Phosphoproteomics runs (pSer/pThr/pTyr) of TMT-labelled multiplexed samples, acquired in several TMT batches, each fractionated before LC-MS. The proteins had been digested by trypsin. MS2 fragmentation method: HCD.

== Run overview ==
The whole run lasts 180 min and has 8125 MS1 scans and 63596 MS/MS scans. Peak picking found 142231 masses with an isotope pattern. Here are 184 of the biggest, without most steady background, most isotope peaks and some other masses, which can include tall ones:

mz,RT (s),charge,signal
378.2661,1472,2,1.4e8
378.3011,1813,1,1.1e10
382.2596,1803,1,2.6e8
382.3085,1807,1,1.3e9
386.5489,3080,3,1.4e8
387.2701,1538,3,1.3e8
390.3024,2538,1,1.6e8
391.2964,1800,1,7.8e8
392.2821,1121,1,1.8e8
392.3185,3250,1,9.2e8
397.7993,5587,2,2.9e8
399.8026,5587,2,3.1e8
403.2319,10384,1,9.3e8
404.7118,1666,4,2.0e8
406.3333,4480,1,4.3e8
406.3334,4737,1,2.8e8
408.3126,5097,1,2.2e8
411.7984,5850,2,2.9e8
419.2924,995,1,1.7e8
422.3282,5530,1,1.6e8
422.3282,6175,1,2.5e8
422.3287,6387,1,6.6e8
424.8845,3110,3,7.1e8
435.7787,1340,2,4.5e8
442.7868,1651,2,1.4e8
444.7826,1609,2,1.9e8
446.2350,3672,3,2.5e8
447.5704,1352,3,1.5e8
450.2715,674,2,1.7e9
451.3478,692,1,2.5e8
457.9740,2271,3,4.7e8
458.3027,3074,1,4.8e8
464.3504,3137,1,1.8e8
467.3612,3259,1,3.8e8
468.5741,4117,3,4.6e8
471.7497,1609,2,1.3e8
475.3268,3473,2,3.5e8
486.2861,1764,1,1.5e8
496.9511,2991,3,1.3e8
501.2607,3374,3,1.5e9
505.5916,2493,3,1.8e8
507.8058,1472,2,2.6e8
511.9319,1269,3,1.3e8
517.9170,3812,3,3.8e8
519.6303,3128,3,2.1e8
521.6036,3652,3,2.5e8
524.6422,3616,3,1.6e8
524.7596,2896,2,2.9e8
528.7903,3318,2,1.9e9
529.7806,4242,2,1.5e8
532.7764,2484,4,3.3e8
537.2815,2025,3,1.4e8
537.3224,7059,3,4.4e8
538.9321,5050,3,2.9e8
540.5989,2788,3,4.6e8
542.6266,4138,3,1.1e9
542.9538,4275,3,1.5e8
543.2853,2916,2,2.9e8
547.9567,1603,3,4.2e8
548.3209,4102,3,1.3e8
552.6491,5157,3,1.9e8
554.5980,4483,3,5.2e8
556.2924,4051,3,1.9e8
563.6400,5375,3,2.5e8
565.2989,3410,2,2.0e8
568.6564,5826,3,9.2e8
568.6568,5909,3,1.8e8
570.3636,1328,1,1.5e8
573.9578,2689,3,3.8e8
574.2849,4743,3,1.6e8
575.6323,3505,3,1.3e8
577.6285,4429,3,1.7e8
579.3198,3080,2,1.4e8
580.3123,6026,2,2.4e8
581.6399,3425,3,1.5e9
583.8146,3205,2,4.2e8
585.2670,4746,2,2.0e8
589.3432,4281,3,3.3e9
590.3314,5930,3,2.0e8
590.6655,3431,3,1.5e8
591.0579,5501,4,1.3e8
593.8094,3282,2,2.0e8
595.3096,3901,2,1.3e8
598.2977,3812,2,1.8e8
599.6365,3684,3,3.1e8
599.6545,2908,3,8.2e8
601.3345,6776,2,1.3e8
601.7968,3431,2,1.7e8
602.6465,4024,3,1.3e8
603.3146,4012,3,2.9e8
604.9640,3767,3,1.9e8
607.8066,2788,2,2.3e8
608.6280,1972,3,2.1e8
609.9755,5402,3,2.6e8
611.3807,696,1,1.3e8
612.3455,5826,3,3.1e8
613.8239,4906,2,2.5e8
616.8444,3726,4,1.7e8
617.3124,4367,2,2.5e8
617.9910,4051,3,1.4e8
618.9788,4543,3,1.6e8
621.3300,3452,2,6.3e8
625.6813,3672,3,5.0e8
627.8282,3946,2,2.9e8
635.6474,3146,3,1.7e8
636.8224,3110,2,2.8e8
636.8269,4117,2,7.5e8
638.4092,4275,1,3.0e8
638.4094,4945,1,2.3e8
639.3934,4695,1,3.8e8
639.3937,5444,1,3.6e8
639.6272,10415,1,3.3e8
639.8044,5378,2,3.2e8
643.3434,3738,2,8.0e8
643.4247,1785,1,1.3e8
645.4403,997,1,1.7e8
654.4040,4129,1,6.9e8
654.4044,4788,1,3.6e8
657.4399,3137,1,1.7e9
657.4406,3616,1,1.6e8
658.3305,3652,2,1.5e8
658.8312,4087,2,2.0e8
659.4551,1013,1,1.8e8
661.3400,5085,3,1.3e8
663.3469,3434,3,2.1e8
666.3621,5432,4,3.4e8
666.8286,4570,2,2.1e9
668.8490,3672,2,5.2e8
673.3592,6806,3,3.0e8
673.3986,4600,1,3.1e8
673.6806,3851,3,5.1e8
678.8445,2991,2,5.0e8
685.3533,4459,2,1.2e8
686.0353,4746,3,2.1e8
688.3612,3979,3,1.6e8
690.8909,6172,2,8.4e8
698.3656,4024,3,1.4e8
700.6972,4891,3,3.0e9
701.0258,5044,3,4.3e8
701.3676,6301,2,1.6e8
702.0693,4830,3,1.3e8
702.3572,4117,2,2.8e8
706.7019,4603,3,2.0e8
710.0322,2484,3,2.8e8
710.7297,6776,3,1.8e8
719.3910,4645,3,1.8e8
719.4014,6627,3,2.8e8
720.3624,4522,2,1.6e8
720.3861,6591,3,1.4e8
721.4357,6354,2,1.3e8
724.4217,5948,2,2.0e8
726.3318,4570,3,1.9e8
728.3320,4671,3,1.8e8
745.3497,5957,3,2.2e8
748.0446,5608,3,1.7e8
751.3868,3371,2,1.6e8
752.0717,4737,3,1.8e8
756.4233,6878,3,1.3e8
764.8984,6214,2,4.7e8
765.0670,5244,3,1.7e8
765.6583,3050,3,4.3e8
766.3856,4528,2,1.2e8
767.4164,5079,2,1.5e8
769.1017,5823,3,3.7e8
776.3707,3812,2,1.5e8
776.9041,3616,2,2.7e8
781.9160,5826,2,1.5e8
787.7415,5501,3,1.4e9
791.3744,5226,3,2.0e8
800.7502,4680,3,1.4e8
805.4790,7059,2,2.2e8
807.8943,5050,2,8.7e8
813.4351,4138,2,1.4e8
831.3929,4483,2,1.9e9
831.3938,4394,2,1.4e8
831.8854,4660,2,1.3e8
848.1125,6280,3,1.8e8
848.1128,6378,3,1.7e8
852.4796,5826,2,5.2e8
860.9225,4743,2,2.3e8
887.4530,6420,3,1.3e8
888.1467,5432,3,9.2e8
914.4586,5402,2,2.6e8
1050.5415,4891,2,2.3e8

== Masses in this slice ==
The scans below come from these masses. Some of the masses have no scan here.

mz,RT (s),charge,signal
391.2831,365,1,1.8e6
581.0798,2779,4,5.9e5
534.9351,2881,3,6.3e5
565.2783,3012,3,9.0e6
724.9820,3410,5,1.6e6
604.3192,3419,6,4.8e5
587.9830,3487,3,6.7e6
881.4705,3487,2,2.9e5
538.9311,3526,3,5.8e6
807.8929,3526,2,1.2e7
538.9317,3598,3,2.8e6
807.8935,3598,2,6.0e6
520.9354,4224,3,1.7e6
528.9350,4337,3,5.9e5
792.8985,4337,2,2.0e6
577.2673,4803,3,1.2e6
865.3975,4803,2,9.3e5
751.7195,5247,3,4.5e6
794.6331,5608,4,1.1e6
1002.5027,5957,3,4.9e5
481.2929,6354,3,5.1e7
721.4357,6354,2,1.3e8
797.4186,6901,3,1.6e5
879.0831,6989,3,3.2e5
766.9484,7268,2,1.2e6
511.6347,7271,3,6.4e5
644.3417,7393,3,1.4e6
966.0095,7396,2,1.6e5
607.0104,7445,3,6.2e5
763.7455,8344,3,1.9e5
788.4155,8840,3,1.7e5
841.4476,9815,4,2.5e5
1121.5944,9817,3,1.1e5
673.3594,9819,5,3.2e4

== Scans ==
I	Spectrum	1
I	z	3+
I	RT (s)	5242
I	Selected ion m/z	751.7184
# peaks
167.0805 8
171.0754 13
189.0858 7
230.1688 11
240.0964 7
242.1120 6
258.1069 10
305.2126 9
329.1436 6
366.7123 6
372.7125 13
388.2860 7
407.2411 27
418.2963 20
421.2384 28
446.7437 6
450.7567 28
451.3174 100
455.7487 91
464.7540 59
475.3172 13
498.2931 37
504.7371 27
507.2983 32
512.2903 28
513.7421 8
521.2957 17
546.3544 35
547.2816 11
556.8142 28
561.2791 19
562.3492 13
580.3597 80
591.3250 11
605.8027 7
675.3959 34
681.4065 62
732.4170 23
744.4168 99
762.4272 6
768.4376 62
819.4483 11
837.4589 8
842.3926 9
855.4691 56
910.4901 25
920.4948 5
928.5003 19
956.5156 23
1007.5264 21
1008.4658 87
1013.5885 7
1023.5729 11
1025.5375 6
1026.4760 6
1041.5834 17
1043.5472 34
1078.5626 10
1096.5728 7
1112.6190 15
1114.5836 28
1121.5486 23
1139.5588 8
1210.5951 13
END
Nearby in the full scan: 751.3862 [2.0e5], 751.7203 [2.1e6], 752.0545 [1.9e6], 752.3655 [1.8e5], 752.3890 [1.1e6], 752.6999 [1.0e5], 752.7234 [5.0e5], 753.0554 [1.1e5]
Fragment matches:
451.3174  y1 +K[TMTpro]
580.3597  y2 +E
681.4065  y3 +T
768.4376  y4 +S
855.4691  y5 +S
956.5156  y6 +T
1043.5472  y7 +S
1114.5836  y8 +A
418.2963  b1 +[TMTpro]-L
475.3172  b2 +G
546.3544  b3 +A
675.3959  b4 +E
842.3926  b5 +S[Phospho]
1026.4760  b7 +PS
1139.5588  b8 +I
1210.5951  b9 +A
562.3492  y2-H2O
837.4589  y5-H2O
1025.5375  y7-H2O
1096.5728  y8-H2O
744.4168  b5-H3PO4
928.5003  b7-H3PO4
1008.4658  b7-H2O
1041.5834  b8-H3PO4
1121.5486  b8-H2O
1112.6190  b9-H3PO4
171.0754  int(ST-H2O)
189.0858  int(ST)
240.0964  int(GAE-H2O)
258.1069  int(GAE)
305.2126  whole tag
Peptide candidates: {"[TMTpro]-LGAES[Phospho]PSIASTSSTEK[TMTpro]": "confident"}

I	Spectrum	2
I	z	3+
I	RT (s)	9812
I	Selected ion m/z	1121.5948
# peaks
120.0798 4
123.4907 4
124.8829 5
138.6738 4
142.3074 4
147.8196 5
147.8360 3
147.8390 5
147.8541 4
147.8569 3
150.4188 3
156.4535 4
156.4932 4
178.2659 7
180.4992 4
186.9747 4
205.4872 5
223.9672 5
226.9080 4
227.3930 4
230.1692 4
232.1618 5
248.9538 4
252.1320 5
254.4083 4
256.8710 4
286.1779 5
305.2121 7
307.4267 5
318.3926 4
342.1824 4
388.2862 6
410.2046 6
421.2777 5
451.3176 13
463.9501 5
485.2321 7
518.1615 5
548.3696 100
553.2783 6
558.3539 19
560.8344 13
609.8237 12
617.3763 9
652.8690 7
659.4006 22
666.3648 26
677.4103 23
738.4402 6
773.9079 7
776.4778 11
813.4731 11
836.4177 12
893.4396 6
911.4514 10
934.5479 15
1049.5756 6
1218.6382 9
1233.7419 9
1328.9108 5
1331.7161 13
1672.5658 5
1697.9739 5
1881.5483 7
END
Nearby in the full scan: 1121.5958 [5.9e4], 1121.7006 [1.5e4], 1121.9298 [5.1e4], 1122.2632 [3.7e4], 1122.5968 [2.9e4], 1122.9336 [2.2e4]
Fragment matches:
451.3176  y1 +K[TMTpro]
548.3696  y2 +P
677.4103  y3 +E
776.4778  y4 +V
934.5479  y6 +GT
1049.5756  y7 +D
911.4514  b6
1218.6382  b9 +PPL
1331.7161  b10 +I
659.4006  y3-H2O
558.3539  b3-H3PO4
836.4177  b5-H2O
813.4731  b6-H3PO4
893.4396  b6-H2O
1233.7419  b10-H3PO4
252.1320  int(GPP)
410.2046  int(VYF)
421.2777  int(PPLI)
120.0798  immonium F
305.2121  whole tag
Peptide candidates: {"[TMTpro]-ALS[Phospho]PTGPPLISGASTVYFVADGTVEPK[TMTpro]": "probable"}

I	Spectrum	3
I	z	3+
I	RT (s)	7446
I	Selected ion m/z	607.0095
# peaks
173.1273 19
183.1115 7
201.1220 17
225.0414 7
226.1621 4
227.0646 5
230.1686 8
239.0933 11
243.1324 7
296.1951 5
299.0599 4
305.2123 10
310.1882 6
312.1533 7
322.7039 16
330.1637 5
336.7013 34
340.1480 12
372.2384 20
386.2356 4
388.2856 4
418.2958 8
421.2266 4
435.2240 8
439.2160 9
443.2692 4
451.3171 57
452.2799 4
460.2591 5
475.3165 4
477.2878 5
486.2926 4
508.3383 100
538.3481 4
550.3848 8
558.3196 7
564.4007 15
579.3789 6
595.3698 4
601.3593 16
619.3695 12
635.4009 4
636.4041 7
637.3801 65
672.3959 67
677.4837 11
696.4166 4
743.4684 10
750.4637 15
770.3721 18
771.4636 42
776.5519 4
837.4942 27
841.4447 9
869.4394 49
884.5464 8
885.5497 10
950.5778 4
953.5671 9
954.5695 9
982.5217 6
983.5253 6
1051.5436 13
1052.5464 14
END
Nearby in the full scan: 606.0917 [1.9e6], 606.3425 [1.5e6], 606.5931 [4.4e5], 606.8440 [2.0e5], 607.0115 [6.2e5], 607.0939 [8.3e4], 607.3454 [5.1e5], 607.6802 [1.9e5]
Fragment matches:
451.3171  y1 +K[TMTpro]
226.1621  y1²⁺
508.3383  y2 +G
637.3801  y3 +E
750.4637  y4 +L
837.4942  y5 +S
950.5778  y6 +I
418.2958  b1 +[TMTpro]-L
475.3165  b2 +G
770.3721  b5 +GS[Phospho]A
869.4394  b6 +V
982.5217  b7 +I
619.3695  y3-H2O
310.1882  y3-H2O²⁺
601.3593  b4-H3PO4
672.3959  b5-H3PO4
771.4636  b6-H3PO4
884.5464  b7-H3PO4
1051.5436  b8-H2O
841.4447  a6
173.1273  int(IS-CO)
183.1115  int(IS-H2O)
201.1220  int(IS)
243.1324  int(LE)
312.1533  int(SLE-H2O)
330.1637  int(SLE)
305.2123  whole tag
983.5253  b7 iso1
1052.5464  b8-H2O iso1
Peptide candidates: {"[TMTpro]-LGGS[Phospho]AVISLEGK[TMTpro]": "confident"}

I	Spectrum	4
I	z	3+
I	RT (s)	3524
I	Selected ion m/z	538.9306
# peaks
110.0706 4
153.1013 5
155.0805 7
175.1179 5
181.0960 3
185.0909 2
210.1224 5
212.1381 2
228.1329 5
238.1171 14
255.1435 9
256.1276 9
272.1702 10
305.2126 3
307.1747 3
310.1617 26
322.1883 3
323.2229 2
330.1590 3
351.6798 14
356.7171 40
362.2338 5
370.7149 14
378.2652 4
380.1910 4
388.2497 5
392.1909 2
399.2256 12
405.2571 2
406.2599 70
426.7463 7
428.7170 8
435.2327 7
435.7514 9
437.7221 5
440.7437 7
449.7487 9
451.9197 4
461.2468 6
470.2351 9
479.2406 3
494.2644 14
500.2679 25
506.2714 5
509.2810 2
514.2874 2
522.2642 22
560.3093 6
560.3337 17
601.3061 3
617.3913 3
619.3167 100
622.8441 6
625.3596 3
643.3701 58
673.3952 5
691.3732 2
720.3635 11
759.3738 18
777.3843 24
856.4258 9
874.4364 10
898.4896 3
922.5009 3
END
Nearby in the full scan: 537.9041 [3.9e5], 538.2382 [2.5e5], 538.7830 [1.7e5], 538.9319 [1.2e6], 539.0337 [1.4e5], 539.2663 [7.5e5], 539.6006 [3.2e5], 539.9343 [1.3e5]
Fragment matches:
175.1179  y1 +R
272.1702  y2 +P
435.2327  y3 +Y
522.2642  y4 +S
619.3167  y5 +P
310.1617  y5²⁺
720.3635  y6 +T
777.3843  y7 +G
874.4364  y8 +P
437.7221  y8²⁺
406.2599  b1 +[TMTpro]-T
560.3337  b3 +PG
255.1435  y2-NH3
601.3061  y5-H2O
351.6798  y6-H2O²⁺
759.3738  y7-H2O
380.1910  y7-H2O²⁺
856.4258  y8-H2O
428.7170  y8-H2O²⁺
479.2406  y9-H3PO4²⁺
643.3701  b4-H3PO4
898.4896  b7-H3PO4
378.2652  a1
506.2714  precursor-H3PO4³⁺
155.0805  int(PG)
185.0909  int(PS)
238.1171  int(PGT-H2O)
256.1276  int(PGT)
305.2126  whole tag
Peptide candidates: {"[TMTpro]-TPGT[Phospho]PGTPSYPR": "confident"}

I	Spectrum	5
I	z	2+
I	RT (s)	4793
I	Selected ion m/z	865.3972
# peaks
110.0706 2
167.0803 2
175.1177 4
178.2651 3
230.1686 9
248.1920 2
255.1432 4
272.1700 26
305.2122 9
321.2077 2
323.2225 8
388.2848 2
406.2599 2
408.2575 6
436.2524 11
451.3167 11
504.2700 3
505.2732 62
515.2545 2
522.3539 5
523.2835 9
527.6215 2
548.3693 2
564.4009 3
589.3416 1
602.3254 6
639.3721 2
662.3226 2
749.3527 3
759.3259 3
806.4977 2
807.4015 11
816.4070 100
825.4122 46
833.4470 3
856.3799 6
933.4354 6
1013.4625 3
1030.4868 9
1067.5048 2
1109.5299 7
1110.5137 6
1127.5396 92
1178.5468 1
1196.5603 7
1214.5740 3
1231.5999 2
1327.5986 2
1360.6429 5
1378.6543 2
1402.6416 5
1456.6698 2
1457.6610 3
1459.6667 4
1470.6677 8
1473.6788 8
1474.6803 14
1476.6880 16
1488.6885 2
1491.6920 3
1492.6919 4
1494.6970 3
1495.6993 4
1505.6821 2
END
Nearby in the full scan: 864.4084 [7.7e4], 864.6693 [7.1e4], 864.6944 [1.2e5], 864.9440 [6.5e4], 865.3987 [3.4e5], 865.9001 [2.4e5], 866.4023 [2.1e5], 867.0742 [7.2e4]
Fragment matches:
175.1177  y1 +R
272.1700  y2 +P
515.2545  y4 +NE
662.3226  y5 +F
749.3527  y6 +S
933.4354  y8 +PS
1030.4868  y9 +P
1127.5396  y10 +P
436.2524  b1 +[TMTpro]-M
255.1432  y2-NH3
1013.4625  y9-NH3
1109.5299  y10-H2O
1110.5137  y10-NH3
1196.5603  y11-H3PO4
505.2732  b2-H3PO4
602.3254  b3-H3PO4
1231.5999  b9-H3PO4
1360.6429  b10-H3PO4
408.2575  a1
816.4070  precursor-H3PO4²⁺
305.2122  whole tag
Peptide candidates: {"[TMTpro]-MS[Phospho]PPPSSFNEPR": "confident"}

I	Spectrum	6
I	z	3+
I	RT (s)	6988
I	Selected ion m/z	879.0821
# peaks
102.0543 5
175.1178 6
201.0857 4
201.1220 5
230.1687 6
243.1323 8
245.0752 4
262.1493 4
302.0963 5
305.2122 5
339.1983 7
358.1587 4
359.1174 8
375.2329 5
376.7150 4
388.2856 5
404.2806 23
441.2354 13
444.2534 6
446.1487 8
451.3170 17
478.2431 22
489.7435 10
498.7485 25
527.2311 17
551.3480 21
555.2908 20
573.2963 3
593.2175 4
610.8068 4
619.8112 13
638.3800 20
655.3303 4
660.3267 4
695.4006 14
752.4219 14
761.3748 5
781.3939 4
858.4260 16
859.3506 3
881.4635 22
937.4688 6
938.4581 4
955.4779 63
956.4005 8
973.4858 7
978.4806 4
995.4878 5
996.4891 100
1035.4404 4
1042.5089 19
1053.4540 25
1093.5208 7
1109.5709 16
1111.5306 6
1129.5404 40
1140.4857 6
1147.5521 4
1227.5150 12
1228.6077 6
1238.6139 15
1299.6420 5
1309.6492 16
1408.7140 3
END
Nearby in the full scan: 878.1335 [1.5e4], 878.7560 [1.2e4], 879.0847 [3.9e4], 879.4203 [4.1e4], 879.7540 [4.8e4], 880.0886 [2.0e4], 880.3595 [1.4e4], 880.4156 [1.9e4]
Fragment matches:
175.1178  y1 +R
262.1493  y2 +S
375.2329  y3 +L
859.3506  y7
956.4005  y8 +P
1053.4540  y9 +P
527.2311  y9²⁺
1140.4857  y10 +S
1227.5150  y11 +S
404.2806  b1 +[TMTpro]-V
551.3480  b2 +F
638.3800  b3 +S
695.4006  b4 +G
752.4219  b5 +G
881.4635  b6 +E
996.4891  b7 +D
1109.5709  b8 +L
1238.6139  b9 +E
1309.6492  b10 +A
1408.7140  b11 +V
444.2534  y4-H3PO4
573.2963  y5-H3PO4
660.3267  y6-H3PO4
761.3748  y7-H3PO4
858.4260  y8-H3PO4
955.4779  y9-H3PO4
1035.4404  y9-H2O
478.2431  y9-H3PO4²⁺
1042.5089  y10-H3PO4
1129.5404  y11-H3PO4
1228.6077  y12-H3PO4
1299.6420  y13-H3PO4
978.4806  b7-H2O
201.0857  int(EA)
201.1220  int(LS)
243.1323  int(LE)
245.0752  int(ED)
302.0963  int(GED)
358.1587  int(EDL)
359.1174  int(GGED)
102.0543  immonium E
305.2122  whole tag
Peptide candidates: {"[TMTpro]-VFSGGEDLEAVSSPPTSES[Phospho]LSR": "probable"}

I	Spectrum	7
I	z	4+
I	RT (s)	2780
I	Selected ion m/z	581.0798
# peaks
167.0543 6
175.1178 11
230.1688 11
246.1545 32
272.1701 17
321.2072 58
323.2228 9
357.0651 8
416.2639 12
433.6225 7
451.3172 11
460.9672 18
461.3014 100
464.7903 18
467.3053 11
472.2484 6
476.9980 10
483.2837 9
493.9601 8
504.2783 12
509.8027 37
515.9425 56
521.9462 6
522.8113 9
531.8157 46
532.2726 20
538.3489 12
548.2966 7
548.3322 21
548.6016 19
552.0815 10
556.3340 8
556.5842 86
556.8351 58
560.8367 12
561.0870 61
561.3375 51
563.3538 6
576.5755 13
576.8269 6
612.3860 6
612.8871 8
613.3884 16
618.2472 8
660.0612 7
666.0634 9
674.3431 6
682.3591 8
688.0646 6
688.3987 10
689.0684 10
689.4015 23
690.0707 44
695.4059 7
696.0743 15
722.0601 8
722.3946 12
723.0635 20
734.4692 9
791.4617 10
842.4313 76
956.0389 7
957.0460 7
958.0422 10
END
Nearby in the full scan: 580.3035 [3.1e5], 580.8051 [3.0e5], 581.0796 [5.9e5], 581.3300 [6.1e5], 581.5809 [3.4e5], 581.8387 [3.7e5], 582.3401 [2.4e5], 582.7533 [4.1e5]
Fragment matches:
175.1178  y1 +R
246.1545  y2 +A
472.2484  y4 +PE
674.3431  y6 +TT
842.4313  y8 +PA
433.6225  b3³⁺ +[TMTpro]-K[TMTpro]EK[TMTpro]
493.9601  b4³⁺ +T[Phospho]
556.5842  precursor-H3PO4⁴⁺
576.5755  precursor-H2O⁴⁺
576.8269  precursor-NH3⁴⁺
556.8351  precursor-H3PO4⁴⁺ iso1
Peptide candidates: {"[TMTpro]-K[TMTpro]EK[TMTpro]T[Phospho]PATTPEAR": "unlikely"}

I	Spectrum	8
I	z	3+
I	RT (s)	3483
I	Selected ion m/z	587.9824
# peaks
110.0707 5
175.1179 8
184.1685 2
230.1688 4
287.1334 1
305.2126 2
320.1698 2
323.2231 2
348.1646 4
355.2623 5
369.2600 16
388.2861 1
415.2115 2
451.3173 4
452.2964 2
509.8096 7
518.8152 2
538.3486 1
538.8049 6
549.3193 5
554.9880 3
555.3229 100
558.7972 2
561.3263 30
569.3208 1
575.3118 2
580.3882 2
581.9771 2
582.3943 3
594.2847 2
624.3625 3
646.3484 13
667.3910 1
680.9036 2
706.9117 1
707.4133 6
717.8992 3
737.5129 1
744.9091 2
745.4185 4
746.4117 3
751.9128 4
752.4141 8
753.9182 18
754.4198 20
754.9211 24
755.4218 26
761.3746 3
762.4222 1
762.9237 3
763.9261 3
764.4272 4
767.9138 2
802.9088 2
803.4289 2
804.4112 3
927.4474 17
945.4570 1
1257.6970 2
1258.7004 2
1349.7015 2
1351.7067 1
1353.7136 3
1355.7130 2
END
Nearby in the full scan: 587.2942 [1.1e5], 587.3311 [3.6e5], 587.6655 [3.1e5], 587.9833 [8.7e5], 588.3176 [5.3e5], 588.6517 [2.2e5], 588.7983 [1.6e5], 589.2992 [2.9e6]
Fragment matches:
175.1179  y1 +R
575.3118  y5
646.3484  y6 +A
761.3746  y7 +D
737.5129  b1 +[TMTpro]-K[TMTpro]
369.2600  b1²⁺
558.7972  b4²⁺ +PS[Phospho]D
287.1334  y2-NH3
927.4474  y9-H3PO4
452.2964  b3-H3PO4²⁺
509.8096  b4-H3PO4²⁺
624.3625  b7-H3PO4²⁺
680.9036  b8-H3PO4²⁺
745.4185  b9-H3PO4²⁺
555.3229  precursor-H3PO4³⁺
581.9771  precursor-H2O³⁺
305.2126  whole tag
Peptide candidates: {"[TMTpro]-K[TMTpro]PS[Phospho]DASAIER": "confident"}

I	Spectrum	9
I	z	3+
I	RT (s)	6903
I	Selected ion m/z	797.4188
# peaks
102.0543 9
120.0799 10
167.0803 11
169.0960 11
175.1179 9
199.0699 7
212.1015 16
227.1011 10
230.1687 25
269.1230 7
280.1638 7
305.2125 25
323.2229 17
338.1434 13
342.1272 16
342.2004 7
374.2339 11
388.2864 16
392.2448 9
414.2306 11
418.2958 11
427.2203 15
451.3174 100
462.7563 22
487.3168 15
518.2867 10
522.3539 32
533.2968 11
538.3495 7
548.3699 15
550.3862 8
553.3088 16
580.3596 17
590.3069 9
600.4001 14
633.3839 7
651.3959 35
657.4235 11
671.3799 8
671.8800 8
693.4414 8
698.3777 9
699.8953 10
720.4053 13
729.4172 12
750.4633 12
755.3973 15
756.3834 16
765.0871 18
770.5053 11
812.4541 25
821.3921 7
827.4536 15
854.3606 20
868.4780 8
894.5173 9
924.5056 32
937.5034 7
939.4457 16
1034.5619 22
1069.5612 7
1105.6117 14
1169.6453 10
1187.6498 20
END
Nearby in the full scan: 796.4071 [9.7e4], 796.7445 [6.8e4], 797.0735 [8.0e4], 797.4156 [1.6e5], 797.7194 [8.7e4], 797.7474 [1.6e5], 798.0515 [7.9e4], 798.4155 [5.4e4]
Fragment matches:
451.3174  y1 +K[TMTpro]
522.3539  y2 +A
651.3959  y3 +E
750.4633  y4 +V
894.5173  y6 +GS
1105.6117  y8 +PN
553.3088  y8²⁺
698.3777  b3 +[TMTpro]-S[Phospho]LL
755.3973  b4 +G
868.4780  b5 +L
1069.5612  b7 +SN
633.3839  y3-H2O
487.3168  b2-H3PO4
600.4001  b3-H3PO4
657.4235  b4-H3PO4
770.5053  b5-H3PO4
937.5034  b6-H2O
1187.6498  b9-H3PO4
269.1230  int(PNG)
102.0543  immonium E
305.2125  whole tag
Peptide candidates: {"[TMTpro]-S[Phospho]LLGLSNSEPNGSVEAK[TMTpro]": "probable"}

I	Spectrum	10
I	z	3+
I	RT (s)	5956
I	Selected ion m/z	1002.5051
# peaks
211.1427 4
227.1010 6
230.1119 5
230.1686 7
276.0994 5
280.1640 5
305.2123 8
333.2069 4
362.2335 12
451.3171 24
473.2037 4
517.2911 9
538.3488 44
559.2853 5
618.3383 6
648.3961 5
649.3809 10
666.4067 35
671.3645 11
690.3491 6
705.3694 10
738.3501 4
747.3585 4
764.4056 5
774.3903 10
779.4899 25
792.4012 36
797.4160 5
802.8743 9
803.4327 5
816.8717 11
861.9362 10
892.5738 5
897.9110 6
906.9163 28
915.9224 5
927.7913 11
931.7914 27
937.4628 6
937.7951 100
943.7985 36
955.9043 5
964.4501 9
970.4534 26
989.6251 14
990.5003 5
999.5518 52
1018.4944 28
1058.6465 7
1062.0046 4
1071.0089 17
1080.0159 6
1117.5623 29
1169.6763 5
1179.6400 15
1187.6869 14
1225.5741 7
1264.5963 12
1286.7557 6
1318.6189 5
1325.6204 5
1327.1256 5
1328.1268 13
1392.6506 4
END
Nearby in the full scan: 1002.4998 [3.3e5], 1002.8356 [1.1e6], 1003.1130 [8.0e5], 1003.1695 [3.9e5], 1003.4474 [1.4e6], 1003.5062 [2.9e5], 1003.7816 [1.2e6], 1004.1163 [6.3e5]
Fragment matches:
451.3171  y1 +K[TMTpro]
538.3488  y2 +S
666.4067  y3 +Q
779.4899  y4 +L
892.5738  y5 +L
989.6251  y6 +P
517.2911  b2 +[TMTpro]-PD
618.3383  b3 +T
705.3694  b4 +S
792.4012  b5 +S
1018.4944  b7 +PE
1117.5623  b8 +V
1264.5963  b9 +M[Oxidation]
1392.6506  b10 +Q
648.3961  y3-H2O
649.3809  y3-NH3
1058.6465  y7-H3PO4
1187.6869  y8-H3PO4
1286.7557  y9-H3PO4
774.3903  b5-H2O
764.4056  a5
990.5003  a7
473.2037  int(PEVM[Oxidation])
305.2123  whole tag
Peptide candidates: {"[TMTpro]-PDTSSPEVM[Oxidation]QTQVES[Phospho]PLLQSK[TMTpro]": "confident"}

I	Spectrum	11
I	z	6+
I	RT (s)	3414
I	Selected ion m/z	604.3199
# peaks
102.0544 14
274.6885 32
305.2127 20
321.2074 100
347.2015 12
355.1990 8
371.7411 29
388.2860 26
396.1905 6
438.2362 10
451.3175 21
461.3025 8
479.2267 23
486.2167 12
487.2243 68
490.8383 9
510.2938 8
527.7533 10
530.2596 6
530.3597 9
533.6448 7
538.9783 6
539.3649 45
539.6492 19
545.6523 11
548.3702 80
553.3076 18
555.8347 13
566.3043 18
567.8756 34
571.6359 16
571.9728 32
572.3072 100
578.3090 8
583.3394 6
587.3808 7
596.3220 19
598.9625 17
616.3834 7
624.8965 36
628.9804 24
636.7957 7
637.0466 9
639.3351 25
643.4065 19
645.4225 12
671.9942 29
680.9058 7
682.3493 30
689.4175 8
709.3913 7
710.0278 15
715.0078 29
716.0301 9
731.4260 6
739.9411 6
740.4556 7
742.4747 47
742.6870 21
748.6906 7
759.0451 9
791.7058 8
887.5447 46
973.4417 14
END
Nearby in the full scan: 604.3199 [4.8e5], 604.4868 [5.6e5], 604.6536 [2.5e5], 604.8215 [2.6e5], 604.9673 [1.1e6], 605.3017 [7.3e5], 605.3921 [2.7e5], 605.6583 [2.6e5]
Fragment matches:
451.3175  y1 +K[TMTpro]
548.3702  y2 +P
274.6885  y2²⁺
490.8383  y3²⁺ +K[TMTpro]
539.3649  y4²⁺ +P
567.8756  y5²⁺ +G
624.8965  y6²⁺ +N
689.4175  y7²⁺ +E
739.9411  y8²⁺ +T
628.9804  b11³⁺
671.9942  b12³⁺ +E
715.0078  b13³⁺ +E
748.6906  b14³⁺ +T
791.7058  b15³⁺ +E
530.3597  y2-H2O
616.3834  y6-NH3²⁺
680.9058  y7-NH3²⁺
731.4260  y8-NH3²⁺
587.3808  int(PK[TMTpro]G)
102.0544  immonium E
305.2127  whole tag
Peptide candidates: {"[TMTpro]-RPPK[TMTpro]GEEGS[Phospho]EEEETENGPK[TMTpro]PK[TMTpro]": "likely", "[TMTpro]-RPPK[TMTpro]GEEGSEEEET[Phospho]ENGPK[TMTpro]PK[TMTpro]": "unlikely"}
Same sequence; the site is what is uncertain.

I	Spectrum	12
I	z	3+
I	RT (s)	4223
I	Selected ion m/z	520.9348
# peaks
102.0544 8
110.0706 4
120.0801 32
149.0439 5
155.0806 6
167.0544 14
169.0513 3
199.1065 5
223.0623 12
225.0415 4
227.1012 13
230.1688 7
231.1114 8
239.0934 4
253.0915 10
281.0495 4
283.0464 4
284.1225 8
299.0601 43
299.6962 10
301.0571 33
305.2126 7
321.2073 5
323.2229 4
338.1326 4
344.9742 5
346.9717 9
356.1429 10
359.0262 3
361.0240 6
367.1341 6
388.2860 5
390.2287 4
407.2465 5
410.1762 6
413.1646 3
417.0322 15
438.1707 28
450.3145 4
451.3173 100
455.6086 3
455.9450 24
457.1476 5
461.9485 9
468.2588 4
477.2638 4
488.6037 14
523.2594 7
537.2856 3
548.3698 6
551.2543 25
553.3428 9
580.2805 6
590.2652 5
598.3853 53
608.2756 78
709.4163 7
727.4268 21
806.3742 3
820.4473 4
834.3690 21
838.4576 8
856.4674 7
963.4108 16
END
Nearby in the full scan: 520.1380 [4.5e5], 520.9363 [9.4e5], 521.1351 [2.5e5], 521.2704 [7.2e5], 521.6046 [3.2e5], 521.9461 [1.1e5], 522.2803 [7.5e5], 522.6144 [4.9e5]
Fragment matches:
451.3173  y1 +K[TMTpro]
598.3853  y2 +F
299.6962  y2²⁺
727.4268  y3 +E
856.4674  y4 +E
477.2638  y5²⁺ +P
253.0915  b2 +DH
367.1341  b4 +GG
438.1707  b5 +A
551.2543  b6 +L
608.2756  b7 +G
834.3690  b9 +PE
963.4108  b10 +E
709.4163  y3-H2O
838.4576  y4-H2O
468.2588  y5-H2O²⁺
590.2652  b7-H2O
410.1762  a5
523.2594  a6
580.2805  a7
806.3742  a9
155.0806  int(GP)
199.1065  int(PE-CO)
227.1012  int(PE)
284.1225  int(GPE)
338.1326  int(PEE-H2O)
356.1429  int(PEE)
413.1646  int(GPEE)
102.0544  immonium E
110.0706  immonium H
120.0801  immonium F
305.2126  whole tag
Peptide candidates: {"DHGGALGPEEFK[TMTpro]": "confident"}

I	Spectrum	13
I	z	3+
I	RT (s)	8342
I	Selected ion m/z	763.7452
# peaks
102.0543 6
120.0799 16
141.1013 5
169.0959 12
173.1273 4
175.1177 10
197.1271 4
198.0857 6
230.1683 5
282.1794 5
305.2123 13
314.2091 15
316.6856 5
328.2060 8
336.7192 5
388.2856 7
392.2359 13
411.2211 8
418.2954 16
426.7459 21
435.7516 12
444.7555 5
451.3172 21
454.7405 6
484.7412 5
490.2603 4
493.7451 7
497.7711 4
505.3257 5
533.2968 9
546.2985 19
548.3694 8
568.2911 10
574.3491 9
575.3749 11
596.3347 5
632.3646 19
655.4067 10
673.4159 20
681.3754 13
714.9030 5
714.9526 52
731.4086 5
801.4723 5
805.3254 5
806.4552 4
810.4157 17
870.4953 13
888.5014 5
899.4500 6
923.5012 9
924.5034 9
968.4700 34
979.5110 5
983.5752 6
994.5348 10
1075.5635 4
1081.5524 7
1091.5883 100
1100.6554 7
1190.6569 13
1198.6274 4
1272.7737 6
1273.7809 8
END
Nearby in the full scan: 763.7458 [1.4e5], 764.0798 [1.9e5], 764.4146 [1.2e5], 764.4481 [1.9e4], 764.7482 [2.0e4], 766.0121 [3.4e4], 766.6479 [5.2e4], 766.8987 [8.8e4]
Fragment matches:
175.1177  y1 +R
568.2911  y5
681.3754  y6 +I
810.4157  y7 +E
923.5012  y8 +L
994.5348  y9 +A
497.7711  y9²⁺
1091.5883  y10 +P
546.2985  y10²⁺
1190.6569  y11 +V
418.2954  b1 +[TMTpro]-I
505.3257  b2 +S
899.4500  b5 +S[Phospho]VQ
1198.6274  b8 +SIV
574.3491  b3-H3PO4
673.4159  b4-H3PO4
801.4723  b5-H3PO4
888.5014  b6-H3PO4
968.4700  b6-H2O
1081.5524  b7-H2O
1100.6554  b8-H3PO4
141.1013  int(PA-CO)
169.0959  int(PA)
197.1271  int(VP)
282.1794  int(PAL)
411.2211  int(PALE)
102.0543  immonium E
305.2123  whole tag
924.5034  y8 iso1
Peptide candidates: {"[TMTpro]-ISS[Phospho]VQSIVPALEIANAHR": "probable"}

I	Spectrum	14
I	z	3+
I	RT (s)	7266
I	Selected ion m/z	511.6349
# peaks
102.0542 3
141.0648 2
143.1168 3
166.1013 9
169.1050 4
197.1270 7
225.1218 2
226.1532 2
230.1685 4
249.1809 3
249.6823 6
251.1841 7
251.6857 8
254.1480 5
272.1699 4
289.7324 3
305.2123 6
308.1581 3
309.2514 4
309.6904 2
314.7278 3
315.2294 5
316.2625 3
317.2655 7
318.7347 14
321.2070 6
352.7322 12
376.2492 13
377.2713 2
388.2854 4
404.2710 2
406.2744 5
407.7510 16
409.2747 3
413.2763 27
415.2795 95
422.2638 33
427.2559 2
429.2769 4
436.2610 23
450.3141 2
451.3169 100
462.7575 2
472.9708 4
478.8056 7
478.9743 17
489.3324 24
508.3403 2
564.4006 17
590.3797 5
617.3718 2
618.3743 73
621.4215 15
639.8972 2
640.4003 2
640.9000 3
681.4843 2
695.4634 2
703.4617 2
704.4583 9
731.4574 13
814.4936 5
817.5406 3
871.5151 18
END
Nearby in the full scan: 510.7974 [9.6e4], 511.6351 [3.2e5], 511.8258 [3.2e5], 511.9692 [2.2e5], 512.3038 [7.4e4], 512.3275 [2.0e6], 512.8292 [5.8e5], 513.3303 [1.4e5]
Fragment matches:
451.3169  y1 +K[TMTpro]
564.4006  y2 +L
621.4215  y3 +G
376.2492  b1 +[TMTpro]-A
489.3324  b2 +L
618.3743  b3 +E
731.4574  b4 +L
704.4583  y4-H3PO4
352.7322  y4-H3PO4²⁺
817.5406  y5-H3PO4
409.2747  y5-H3PO4²⁺
814.4936  b5-H3PO4
871.5151  b6-H3PO4
590.3797  a3
703.4617  a4
478.9743  precursor-H3PO4³⁺
102.0542  immonium E
305.2123  whole tag
Peptide candidates: {"[TMTpro]-ALELT[Phospho]GLK[TMTpro]": "confident"}

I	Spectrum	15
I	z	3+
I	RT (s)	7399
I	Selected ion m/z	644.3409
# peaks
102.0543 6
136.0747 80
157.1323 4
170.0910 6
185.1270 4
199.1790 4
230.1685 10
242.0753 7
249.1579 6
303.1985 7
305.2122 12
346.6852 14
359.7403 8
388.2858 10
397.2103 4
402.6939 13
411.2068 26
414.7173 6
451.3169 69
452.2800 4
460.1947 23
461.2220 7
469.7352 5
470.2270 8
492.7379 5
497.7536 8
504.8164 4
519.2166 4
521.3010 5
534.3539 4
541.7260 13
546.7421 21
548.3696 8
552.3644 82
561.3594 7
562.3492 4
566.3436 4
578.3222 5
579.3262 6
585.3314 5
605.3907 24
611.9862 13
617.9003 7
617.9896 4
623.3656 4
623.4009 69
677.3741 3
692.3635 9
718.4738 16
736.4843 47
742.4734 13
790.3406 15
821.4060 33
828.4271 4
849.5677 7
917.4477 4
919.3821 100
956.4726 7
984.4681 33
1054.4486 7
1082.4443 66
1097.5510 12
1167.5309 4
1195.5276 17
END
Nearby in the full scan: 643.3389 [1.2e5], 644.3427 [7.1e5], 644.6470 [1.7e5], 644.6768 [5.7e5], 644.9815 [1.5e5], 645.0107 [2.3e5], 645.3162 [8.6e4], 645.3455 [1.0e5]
Fragment matches:
451.3169  y1 +K[TMTpro]
552.3644  y2 +T
623.4009  y3 +A
736.4843  y4 +L
849.5677  y5 +I
452.2800  b1 +[TMTpro]-F
790.3406  b4 +S[Phospho]GN
919.3821  b5 +E
1082.4443  b6 +Y
1195.5276  b7 +I
534.3539  y2-H2O
605.3907  y3-H2O
303.1985  y3-H2O²⁺
718.4738  y4-H2O
359.7403  y4-H2O²⁺
521.3010  b2-H3PO4
578.3222  b3-H3PO4
692.3635  b4-H3PO4
821.4060  b5-H3PO4
984.4681  b6-H3PO4
1097.5510  b7-H3PO4
1054.4486  a6
1167.5309  a7
157.1323  int(LA-CO)
185.1270  int(LA)
102.0543  immonium E
136.0747  immonium Y
305.2122  whole tag
Peptide candidates: {"[TMTpro]-FS[Phospho]GNEYILATK[TMTpro]": "confident"}

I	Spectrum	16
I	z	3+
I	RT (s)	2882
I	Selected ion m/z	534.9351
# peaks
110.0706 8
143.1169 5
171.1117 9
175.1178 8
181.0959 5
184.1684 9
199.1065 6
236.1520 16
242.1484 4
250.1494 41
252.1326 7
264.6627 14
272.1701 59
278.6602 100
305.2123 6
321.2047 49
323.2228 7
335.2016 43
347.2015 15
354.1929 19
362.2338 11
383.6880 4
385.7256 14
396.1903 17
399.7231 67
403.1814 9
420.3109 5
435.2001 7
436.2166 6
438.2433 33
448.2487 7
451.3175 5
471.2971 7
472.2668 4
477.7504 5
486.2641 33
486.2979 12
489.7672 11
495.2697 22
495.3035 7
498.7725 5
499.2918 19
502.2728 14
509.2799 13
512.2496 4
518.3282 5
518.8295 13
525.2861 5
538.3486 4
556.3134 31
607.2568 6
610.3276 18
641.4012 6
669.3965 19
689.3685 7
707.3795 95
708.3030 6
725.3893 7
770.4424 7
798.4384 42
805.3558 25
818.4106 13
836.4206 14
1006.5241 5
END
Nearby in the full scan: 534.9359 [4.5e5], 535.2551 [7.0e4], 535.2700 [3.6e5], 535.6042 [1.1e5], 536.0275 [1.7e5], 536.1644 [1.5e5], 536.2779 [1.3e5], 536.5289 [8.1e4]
Fragment matches:
175.1178  y1 +R
272.1701  y2 +P
607.2568  y5 +APS[Phospho]
708.3030  y6 +T
805.3558  y7 +P
403.1814  y7²⁺
362.2338  b1 +[TMTpro]-G
499.2918  b2 +H
250.1494  b2²⁺
556.3134  b3 +G
278.6602  b3²⁺
669.3965  b4 +L
335.2016  b4²⁺
798.4384  b5 +E
399.7231  b5²⁺
448.2487  b6²⁺ +P
498.7725  b7²⁺ +T
438.2433  y4-H3PO4
509.2799  y5-H3PO4
610.3276  y6-H3PO4
707.3795  y7-H3PO4
354.1929  y7-H3PO4²⁺
836.4206  y8-H3PO4
1006.5241  y10-H3PO4
489.7672  b7-H2O²⁺
525.2861  b8-H2O²⁺
471.2971  a2
641.4012  a4
770.4424  a5
502.2728  precursor-H3PO4³⁺
143.1169  int(GL-CO)
171.1117  int(GL)
181.0959  int(PT-H2O)
199.1065  int(PT)
110.0706  immonium H
305.2123  whole tag
Peptide candidates: {"[TMTpro]-GHGLEPTAPS[Phospho]PR": "confident"}

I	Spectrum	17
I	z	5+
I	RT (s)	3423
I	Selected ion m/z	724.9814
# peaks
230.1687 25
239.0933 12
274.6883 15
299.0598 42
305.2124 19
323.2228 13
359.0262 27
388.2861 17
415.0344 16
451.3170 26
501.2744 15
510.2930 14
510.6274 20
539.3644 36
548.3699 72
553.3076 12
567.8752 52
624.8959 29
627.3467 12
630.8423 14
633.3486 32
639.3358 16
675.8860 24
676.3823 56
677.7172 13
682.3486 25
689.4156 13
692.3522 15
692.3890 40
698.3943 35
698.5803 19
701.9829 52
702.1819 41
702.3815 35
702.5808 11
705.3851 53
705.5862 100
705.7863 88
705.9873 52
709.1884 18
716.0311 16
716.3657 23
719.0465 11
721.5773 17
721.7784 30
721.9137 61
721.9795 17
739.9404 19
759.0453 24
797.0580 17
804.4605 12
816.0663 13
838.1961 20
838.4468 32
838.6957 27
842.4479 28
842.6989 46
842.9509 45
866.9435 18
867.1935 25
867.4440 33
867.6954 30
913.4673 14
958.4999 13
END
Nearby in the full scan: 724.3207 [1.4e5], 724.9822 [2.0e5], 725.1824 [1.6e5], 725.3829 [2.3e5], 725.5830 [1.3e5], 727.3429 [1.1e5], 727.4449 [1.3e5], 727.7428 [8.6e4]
Fragment matches:
451.3170  y1 +K[TMTpro]
548.3699  y2 +P
274.6883  y2²⁺
539.3644  y4²⁺ +PK[TMTpro]
567.8752  y5²⁺ +G
624.8959  y6²⁺ +N
689.4156  y7²⁺ +E
739.9404  y8²⁺ +T
804.4605  y9²⁺ +E
721.9137  b8-NH3²⁺
958.4999  b12-H3PO4²⁺
705.3851  precursor-H3PO4⁵⁺
721.5773  precursor-NH3⁵⁺
305.2124  whole tag
705.5862  precursor-H3PO4⁵⁺ iso1
705.7863  precursor-H3PO4⁵⁺ iso2
705.9873  precursor-H3PO4⁵⁺ iso3
721.7784  precursor-NH3⁵⁺ iso1
721.9795  precursor-NH3⁵⁺ iso2
Peptide candidates: {"[TMTpro]-RPPK[TMTpro]GEEGS[Phospho]EEEETENGPK[TMTpro]PK[TMTpro]": "possible"}

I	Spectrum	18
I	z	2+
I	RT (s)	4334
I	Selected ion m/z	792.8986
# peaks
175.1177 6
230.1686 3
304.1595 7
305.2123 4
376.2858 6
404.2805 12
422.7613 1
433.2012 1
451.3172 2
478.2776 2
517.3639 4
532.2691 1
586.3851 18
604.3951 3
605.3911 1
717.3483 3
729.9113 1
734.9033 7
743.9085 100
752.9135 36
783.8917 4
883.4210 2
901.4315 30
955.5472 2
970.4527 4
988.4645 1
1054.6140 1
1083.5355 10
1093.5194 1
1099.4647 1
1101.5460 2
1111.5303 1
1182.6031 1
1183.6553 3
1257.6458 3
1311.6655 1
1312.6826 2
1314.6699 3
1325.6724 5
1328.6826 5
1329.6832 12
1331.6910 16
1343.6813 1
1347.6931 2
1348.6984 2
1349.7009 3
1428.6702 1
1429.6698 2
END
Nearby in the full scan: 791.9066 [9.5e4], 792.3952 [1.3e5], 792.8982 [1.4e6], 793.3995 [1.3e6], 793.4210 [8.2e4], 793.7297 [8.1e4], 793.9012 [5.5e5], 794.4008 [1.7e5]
Fragment matches:
175.1177  y1 +R
304.1595  y2 +E
433.2012  y3 +E
532.2691  y4 +V
717.3483  y6 +GQ
901.4315  y8 +PS
404.2805  b1 +[TMTpro]-V
517.3639  b2 +L
883.4210  y8-H2O
970.4527  y9-H3PO4
1083.5355  y10-H3PO4
586.3851  b3-H3PO4
955.5472  b7-H3PO4
1054.6140  b8-H3PO4
1183.6553  b9-H3PO4
376.2858  a1
743.9085  precursor-H3PO4²⁺
783.8917  precursor-H2O²⁺
305.2123  whole tag
Peptide candidates: {"[TMTpro]-VLS[Phospho]PSGQVEER": "confident"}

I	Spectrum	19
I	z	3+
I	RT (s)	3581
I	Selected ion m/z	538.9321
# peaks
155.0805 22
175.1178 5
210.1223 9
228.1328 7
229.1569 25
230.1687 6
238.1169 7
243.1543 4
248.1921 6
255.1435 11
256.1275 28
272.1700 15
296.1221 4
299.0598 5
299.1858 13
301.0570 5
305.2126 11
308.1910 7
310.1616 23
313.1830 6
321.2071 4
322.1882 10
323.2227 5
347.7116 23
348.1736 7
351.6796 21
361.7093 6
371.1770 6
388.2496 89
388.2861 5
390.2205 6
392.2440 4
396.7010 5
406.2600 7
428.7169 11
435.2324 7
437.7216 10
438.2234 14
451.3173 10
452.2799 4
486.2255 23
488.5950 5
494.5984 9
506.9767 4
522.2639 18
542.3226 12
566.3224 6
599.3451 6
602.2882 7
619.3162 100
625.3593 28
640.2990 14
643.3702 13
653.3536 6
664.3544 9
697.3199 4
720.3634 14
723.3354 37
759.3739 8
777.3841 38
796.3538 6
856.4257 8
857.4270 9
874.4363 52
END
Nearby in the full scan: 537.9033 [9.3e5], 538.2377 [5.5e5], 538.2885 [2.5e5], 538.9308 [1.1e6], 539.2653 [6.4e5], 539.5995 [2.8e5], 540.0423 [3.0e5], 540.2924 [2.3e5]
The same precursor as scan 4. A modification may sit on another residue here, which would move the fragments between the two sites. Recurring here: scan 4's y3, y4, y5, y5²⁺, y6, y7, y8 and y8²⁺.
Fragment matches:
175.1178  y1 +R
272.1700  y2 +P
435.2324  y3 +Y
522.2639  y4 +S
619.3162  y5 +P
310.1616  y5²⁺
720.3634  y6 +T
777.3841  y7 +G
874.4363  y8 +P
437.7216  y8²⁺
486.2255  b1 +[TMTpro]-T[Phospho]
640.2990  b3 +PG
255.1435  y2-NH3
602.2882  y5-NH3
351.6796  y6-H2O²⁺
759.3739  y7-H2O
856.4257  y8-H2O
428.7169  y8-H2O²⁺
542.3226  b3-H3PO4
643.3702  b4-H3PO4
723.3354  b4-H2O
155.0805  int(PG)
238.1169  int(PGT-H2O)
256.1275  int(PGT)
305.2126  whole tag
Peptide candidates: {"[TMTpro]-T[Phospho]PGTPGTPSYPR": "confident"}

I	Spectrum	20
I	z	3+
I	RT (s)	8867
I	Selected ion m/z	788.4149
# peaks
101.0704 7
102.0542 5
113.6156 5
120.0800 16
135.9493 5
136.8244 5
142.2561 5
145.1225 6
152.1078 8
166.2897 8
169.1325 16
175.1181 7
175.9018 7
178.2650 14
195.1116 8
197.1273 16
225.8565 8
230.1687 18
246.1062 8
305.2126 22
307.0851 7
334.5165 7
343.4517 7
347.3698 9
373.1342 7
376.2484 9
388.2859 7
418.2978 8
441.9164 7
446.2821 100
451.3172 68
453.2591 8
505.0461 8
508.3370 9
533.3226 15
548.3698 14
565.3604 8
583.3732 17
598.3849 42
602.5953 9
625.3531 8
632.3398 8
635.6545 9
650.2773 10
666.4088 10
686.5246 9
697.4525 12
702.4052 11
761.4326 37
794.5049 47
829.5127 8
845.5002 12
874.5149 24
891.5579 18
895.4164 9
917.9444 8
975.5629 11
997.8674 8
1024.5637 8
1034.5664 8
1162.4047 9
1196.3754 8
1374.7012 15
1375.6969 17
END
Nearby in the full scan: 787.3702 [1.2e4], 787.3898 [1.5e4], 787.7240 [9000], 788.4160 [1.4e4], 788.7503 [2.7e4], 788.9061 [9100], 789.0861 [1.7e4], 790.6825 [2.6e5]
Fragment matches:
451.3172  y1 +K[TMTpro]
598.3849  y2 +F
697.4525  y3 +V
794.5049  y4 +P
891.5579  y5 +P
446.2821  y5²⁺
418.2978  b1 +[TMTpro]-L
533.3226  b2 +D
761.4326  b4 +LD
874.5149  b5 +L
975.5629  b6 +T
1374.7012  b10-H3PO4
169.1325  int(PV-CO)
195.1116  int(PP)
197.1273  int(PV)
101.0704  immonium Q
120.0800  immonium F
305.2126  whole tag
1375.6969  b10-H3PO4 iso1
Peptide candidates: {"[TMTpro]-LDLDLTS[Phospho]DSQPPVFK[TMTpro]": "possible", "[TMTpro]-LDLDLTSDS[Phospho]QPPVFK[TMTpro]": "possible"}
Same sequence; the site is what is uncertain.

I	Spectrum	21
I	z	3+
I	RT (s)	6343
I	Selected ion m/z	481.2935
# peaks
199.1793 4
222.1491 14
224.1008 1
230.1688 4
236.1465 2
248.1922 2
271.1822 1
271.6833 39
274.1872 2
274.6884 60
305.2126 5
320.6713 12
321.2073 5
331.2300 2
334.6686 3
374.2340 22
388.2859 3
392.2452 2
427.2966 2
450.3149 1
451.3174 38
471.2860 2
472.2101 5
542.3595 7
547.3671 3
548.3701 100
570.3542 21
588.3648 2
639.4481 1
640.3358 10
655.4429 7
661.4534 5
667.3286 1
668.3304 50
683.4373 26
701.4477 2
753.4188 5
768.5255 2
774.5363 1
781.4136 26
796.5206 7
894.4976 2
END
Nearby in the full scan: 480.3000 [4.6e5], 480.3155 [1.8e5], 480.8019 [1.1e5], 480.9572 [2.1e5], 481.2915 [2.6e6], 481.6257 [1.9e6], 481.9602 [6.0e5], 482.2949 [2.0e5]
Fragment matches:
451.3174  y1 +K[TMTpro]
548.3701  y2 +P
274.6884  y2²⁺
661.4534  y3 +L
331.2300  y3²⁺
774.5363  y4 +L
472.2101  b1 +[TMTpro]-S[Phospho]
668.3304  b3 +PV
781.4136  b4 +L
894.4976  b5 +L
471.2860  b2-H3PO4
570.3542  b3-H3PO4
683.4373  b4-H3PO4
796.5206  b5-H3PO4
640.3358  a3
753.4188  a4
305.2126  whole tag
Peptide candidates: {"[TMTpro]-S[Phospho]PVLLPK[TMTpro]": "confident"}

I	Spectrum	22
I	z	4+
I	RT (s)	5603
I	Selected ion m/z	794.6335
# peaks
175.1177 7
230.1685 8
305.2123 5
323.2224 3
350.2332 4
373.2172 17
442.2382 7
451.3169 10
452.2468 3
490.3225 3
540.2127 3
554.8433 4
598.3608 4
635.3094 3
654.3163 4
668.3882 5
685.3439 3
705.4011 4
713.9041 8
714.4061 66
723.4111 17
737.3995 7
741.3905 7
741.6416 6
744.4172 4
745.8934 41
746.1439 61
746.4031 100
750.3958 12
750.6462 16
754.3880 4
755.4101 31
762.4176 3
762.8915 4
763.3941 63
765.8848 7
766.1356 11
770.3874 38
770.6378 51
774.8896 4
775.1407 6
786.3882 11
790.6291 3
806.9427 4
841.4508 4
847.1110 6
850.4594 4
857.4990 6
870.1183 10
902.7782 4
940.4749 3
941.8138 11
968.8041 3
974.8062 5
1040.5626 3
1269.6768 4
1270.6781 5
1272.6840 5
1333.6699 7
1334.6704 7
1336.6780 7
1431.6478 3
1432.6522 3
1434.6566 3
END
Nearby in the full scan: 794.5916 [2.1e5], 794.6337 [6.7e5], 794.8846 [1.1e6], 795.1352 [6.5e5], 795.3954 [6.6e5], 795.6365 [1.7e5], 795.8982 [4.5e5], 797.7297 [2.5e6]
Fragment matches:
175.1177  y1 +R
373.2172  y3 +PT
540.2127  y4 +S[Phospho]
490.3225  b3²⁺ +[TMTpro]-K[TMTpro]LE
554.8433  b4²⁺ +E
598.3608  b5²⁺ +S
442.2382  y4-H3PO4
654.3163  y6-H3PO4
668.3882  b7-H3PO4²⁺
305.2123  whole tag
Peptide candidates: {"[TMTpro]-K[TMTpro]LEESAS[Phospho]FESLSPSSRPDS[Phospho]PTR": "possible", "[TMTpro]-K[TMTpro]LEES[Phospho]ASFESLSPSSRPDS[Phospho]PTR": "unlikely", "[TMTpro]-K[TMTpro]LEESASFESLS[Phospho]PSSRPDS[Phospho]PTR": "unlikely", "[TMTpro]-K[TMTpro]LEESASFES[Phospho]LSPSSRPDS[Phospho]PTR": "unlikely"}
Same sequence; the site is what is uncertain.

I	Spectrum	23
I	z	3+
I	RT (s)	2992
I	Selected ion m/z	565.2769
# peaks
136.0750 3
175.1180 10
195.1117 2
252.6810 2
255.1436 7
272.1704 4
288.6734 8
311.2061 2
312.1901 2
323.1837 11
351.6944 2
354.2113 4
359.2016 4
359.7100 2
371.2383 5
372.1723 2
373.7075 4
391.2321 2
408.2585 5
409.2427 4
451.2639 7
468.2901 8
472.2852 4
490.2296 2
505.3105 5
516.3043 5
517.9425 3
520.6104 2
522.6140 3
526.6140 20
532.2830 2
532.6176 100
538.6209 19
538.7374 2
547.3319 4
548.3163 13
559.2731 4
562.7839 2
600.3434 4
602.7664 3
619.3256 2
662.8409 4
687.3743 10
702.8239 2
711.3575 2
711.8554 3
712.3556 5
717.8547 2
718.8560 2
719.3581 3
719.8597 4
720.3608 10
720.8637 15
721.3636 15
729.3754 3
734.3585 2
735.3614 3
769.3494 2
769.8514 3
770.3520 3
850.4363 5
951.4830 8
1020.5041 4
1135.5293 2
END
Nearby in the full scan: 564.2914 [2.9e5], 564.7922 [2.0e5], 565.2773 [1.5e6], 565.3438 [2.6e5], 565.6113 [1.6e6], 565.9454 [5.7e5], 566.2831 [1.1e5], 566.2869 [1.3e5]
Fragment matches:
175.1180  y1 +R
272.1704  y2 +P
359.2016  y3 +S
472.2852  y4 +L
600.3434  y5 +Q
687.3743  y6 +S
850.4363  y7 +Y
951.4830  y8 +T
288.6734  b2²⁺ +[TMTpro]-RD
372.1723  b3²⁺ +S[Phospho]
255.1436  y2-NH3
1020.5041  y9-H3PO4
1135.5293  y10-H3PO4
323.1837  b3-H3PO4²⁺
373.7075  b4-H3PO4²⁺
538.7374  b6-H2O²⁺
562.7839  b7-H3PO4²⁺
602.7664  b7-H2O²⁺
619.3256  b8-H3PO4²⁺
662.8409  b9-H3PO4²⁺
702.8239  b9-H2O²⁺
532.6176  precursor-H3PO4³⁺
559.2731  precursor-H2O³⁺
136.0750  immonium Y
Peptide candidates: {"[TMTpro]-RDS[Phospho]TYSQLSPR": "confident"}

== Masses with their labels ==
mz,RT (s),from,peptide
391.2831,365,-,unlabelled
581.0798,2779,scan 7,[TMTpro]-K[TMTpro]EK[TMTpro]T[Phospho]PATTPEAR (only a guess)
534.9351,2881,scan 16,[TMTpro]-GHGLEPTAPS[Phospho]PR
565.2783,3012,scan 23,[TMTpro]-RDS[Phospho]TYSQLSPR
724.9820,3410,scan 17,[TMTpro]-RPPK[TMTpro]GEEGS[Phospho]EEEETENGPK[TMTpro]PK[TMTpro] (uncertain)
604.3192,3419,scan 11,[TMTpro]-RPPK[TMTpro]GEEGS[Phospho]EEEETENGPK[TMTpro]PK[TMTpro] (uncertain)
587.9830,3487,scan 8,[TMTpro]-K[TMTpro]PS[Phospho]DASAIER
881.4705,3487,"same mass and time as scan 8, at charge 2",[TMTpro]-K[TMTpro]PS[Phospho]DASAIER
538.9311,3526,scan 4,[TMTpro]-TPGT[Phospho]PGTPSYPR
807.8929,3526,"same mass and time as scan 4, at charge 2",[TMTpro]-TPGT[Phospho]PGTPSYPR
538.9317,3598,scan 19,[TMTpro]-T[Phospho]PGTPGTPSYPR
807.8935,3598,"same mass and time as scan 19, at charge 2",[TMTpro]-T[Phospho]PGTPGTPSYPR
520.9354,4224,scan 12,DHGGALGPEEFK[TMTpro]
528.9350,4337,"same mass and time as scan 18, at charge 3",[TMTpro]-VLS[Phospho]PSGQVEER
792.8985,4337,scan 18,[TMTpro]-VLS[Phospho]PSGQVEER
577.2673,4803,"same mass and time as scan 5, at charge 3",[TMTpro]-MS[Phospho]PPPSSFNEPR
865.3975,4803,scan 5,[TMTpro]-MS[Phospho]PPPSSFNEPR
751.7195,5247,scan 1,[TMTpro]-LGAES[Phospho]PSIASTSSTEK[TMTpro]
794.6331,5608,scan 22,[TMTpro]-K[TMTpro]LEESAS[Phospho]FESLSPSSRPDS[Phospho]PTR (only a guess)
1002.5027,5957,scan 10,[TMTpro]-PDTSSPEVM[Oxidation]QTQVES[Phospho]PLLQSK[TMTpro]
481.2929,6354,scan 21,[TMTpro]-S[Phospho]PVLLPK[TMTpro]
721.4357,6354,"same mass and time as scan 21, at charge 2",[TMTpro]-S[Phospho]PVLLPK[TMTpro]
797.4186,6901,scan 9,[TMTpro]-S[Phospho]LLGLSNSEPNGSVEAK[TMTpro]
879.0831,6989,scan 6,[TMTpro]-VFSGGEDLEAVSSPPTSES[Phospho]LSR
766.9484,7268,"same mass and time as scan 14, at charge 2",[TMTpro]-ALELT[Phospho]GLK[TMTpro]
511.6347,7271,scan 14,[TMTpro]-ALELT[Phospho]GLK[TMTpro]
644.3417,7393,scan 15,[TMTpro]-FS[Phospho]GNEYILATK[TMTpro]
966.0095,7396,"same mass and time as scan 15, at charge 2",[TMTpro]-FS[Phospho]GNEYILATK[TMTpro]
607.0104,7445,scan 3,[TMTpro]-LGGS[Phospho]AVISLEGK[TMTpro]
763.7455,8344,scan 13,[TMTpro]-ISS[Phospho]VQSIVPALEIANAHR
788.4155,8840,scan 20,[TMTpro]-LDLDLTS[Phospho]DSQPPVFK[TMTpro] (site uncertain)
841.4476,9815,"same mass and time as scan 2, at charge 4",[TMTpro]-ALS[Phospho]PTGPPLISGASTVYFVADGTVEPK[TMTpro]
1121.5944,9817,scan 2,[TMTpro]-ALS[Phospho]PTGPPLISGASTVYFVADGTVEPK[TMTpro]
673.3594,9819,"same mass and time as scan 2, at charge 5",[TMTpro]-ALS[Phospho]PTGPPLISGASTVYFVADGTVEPK[TMTpro]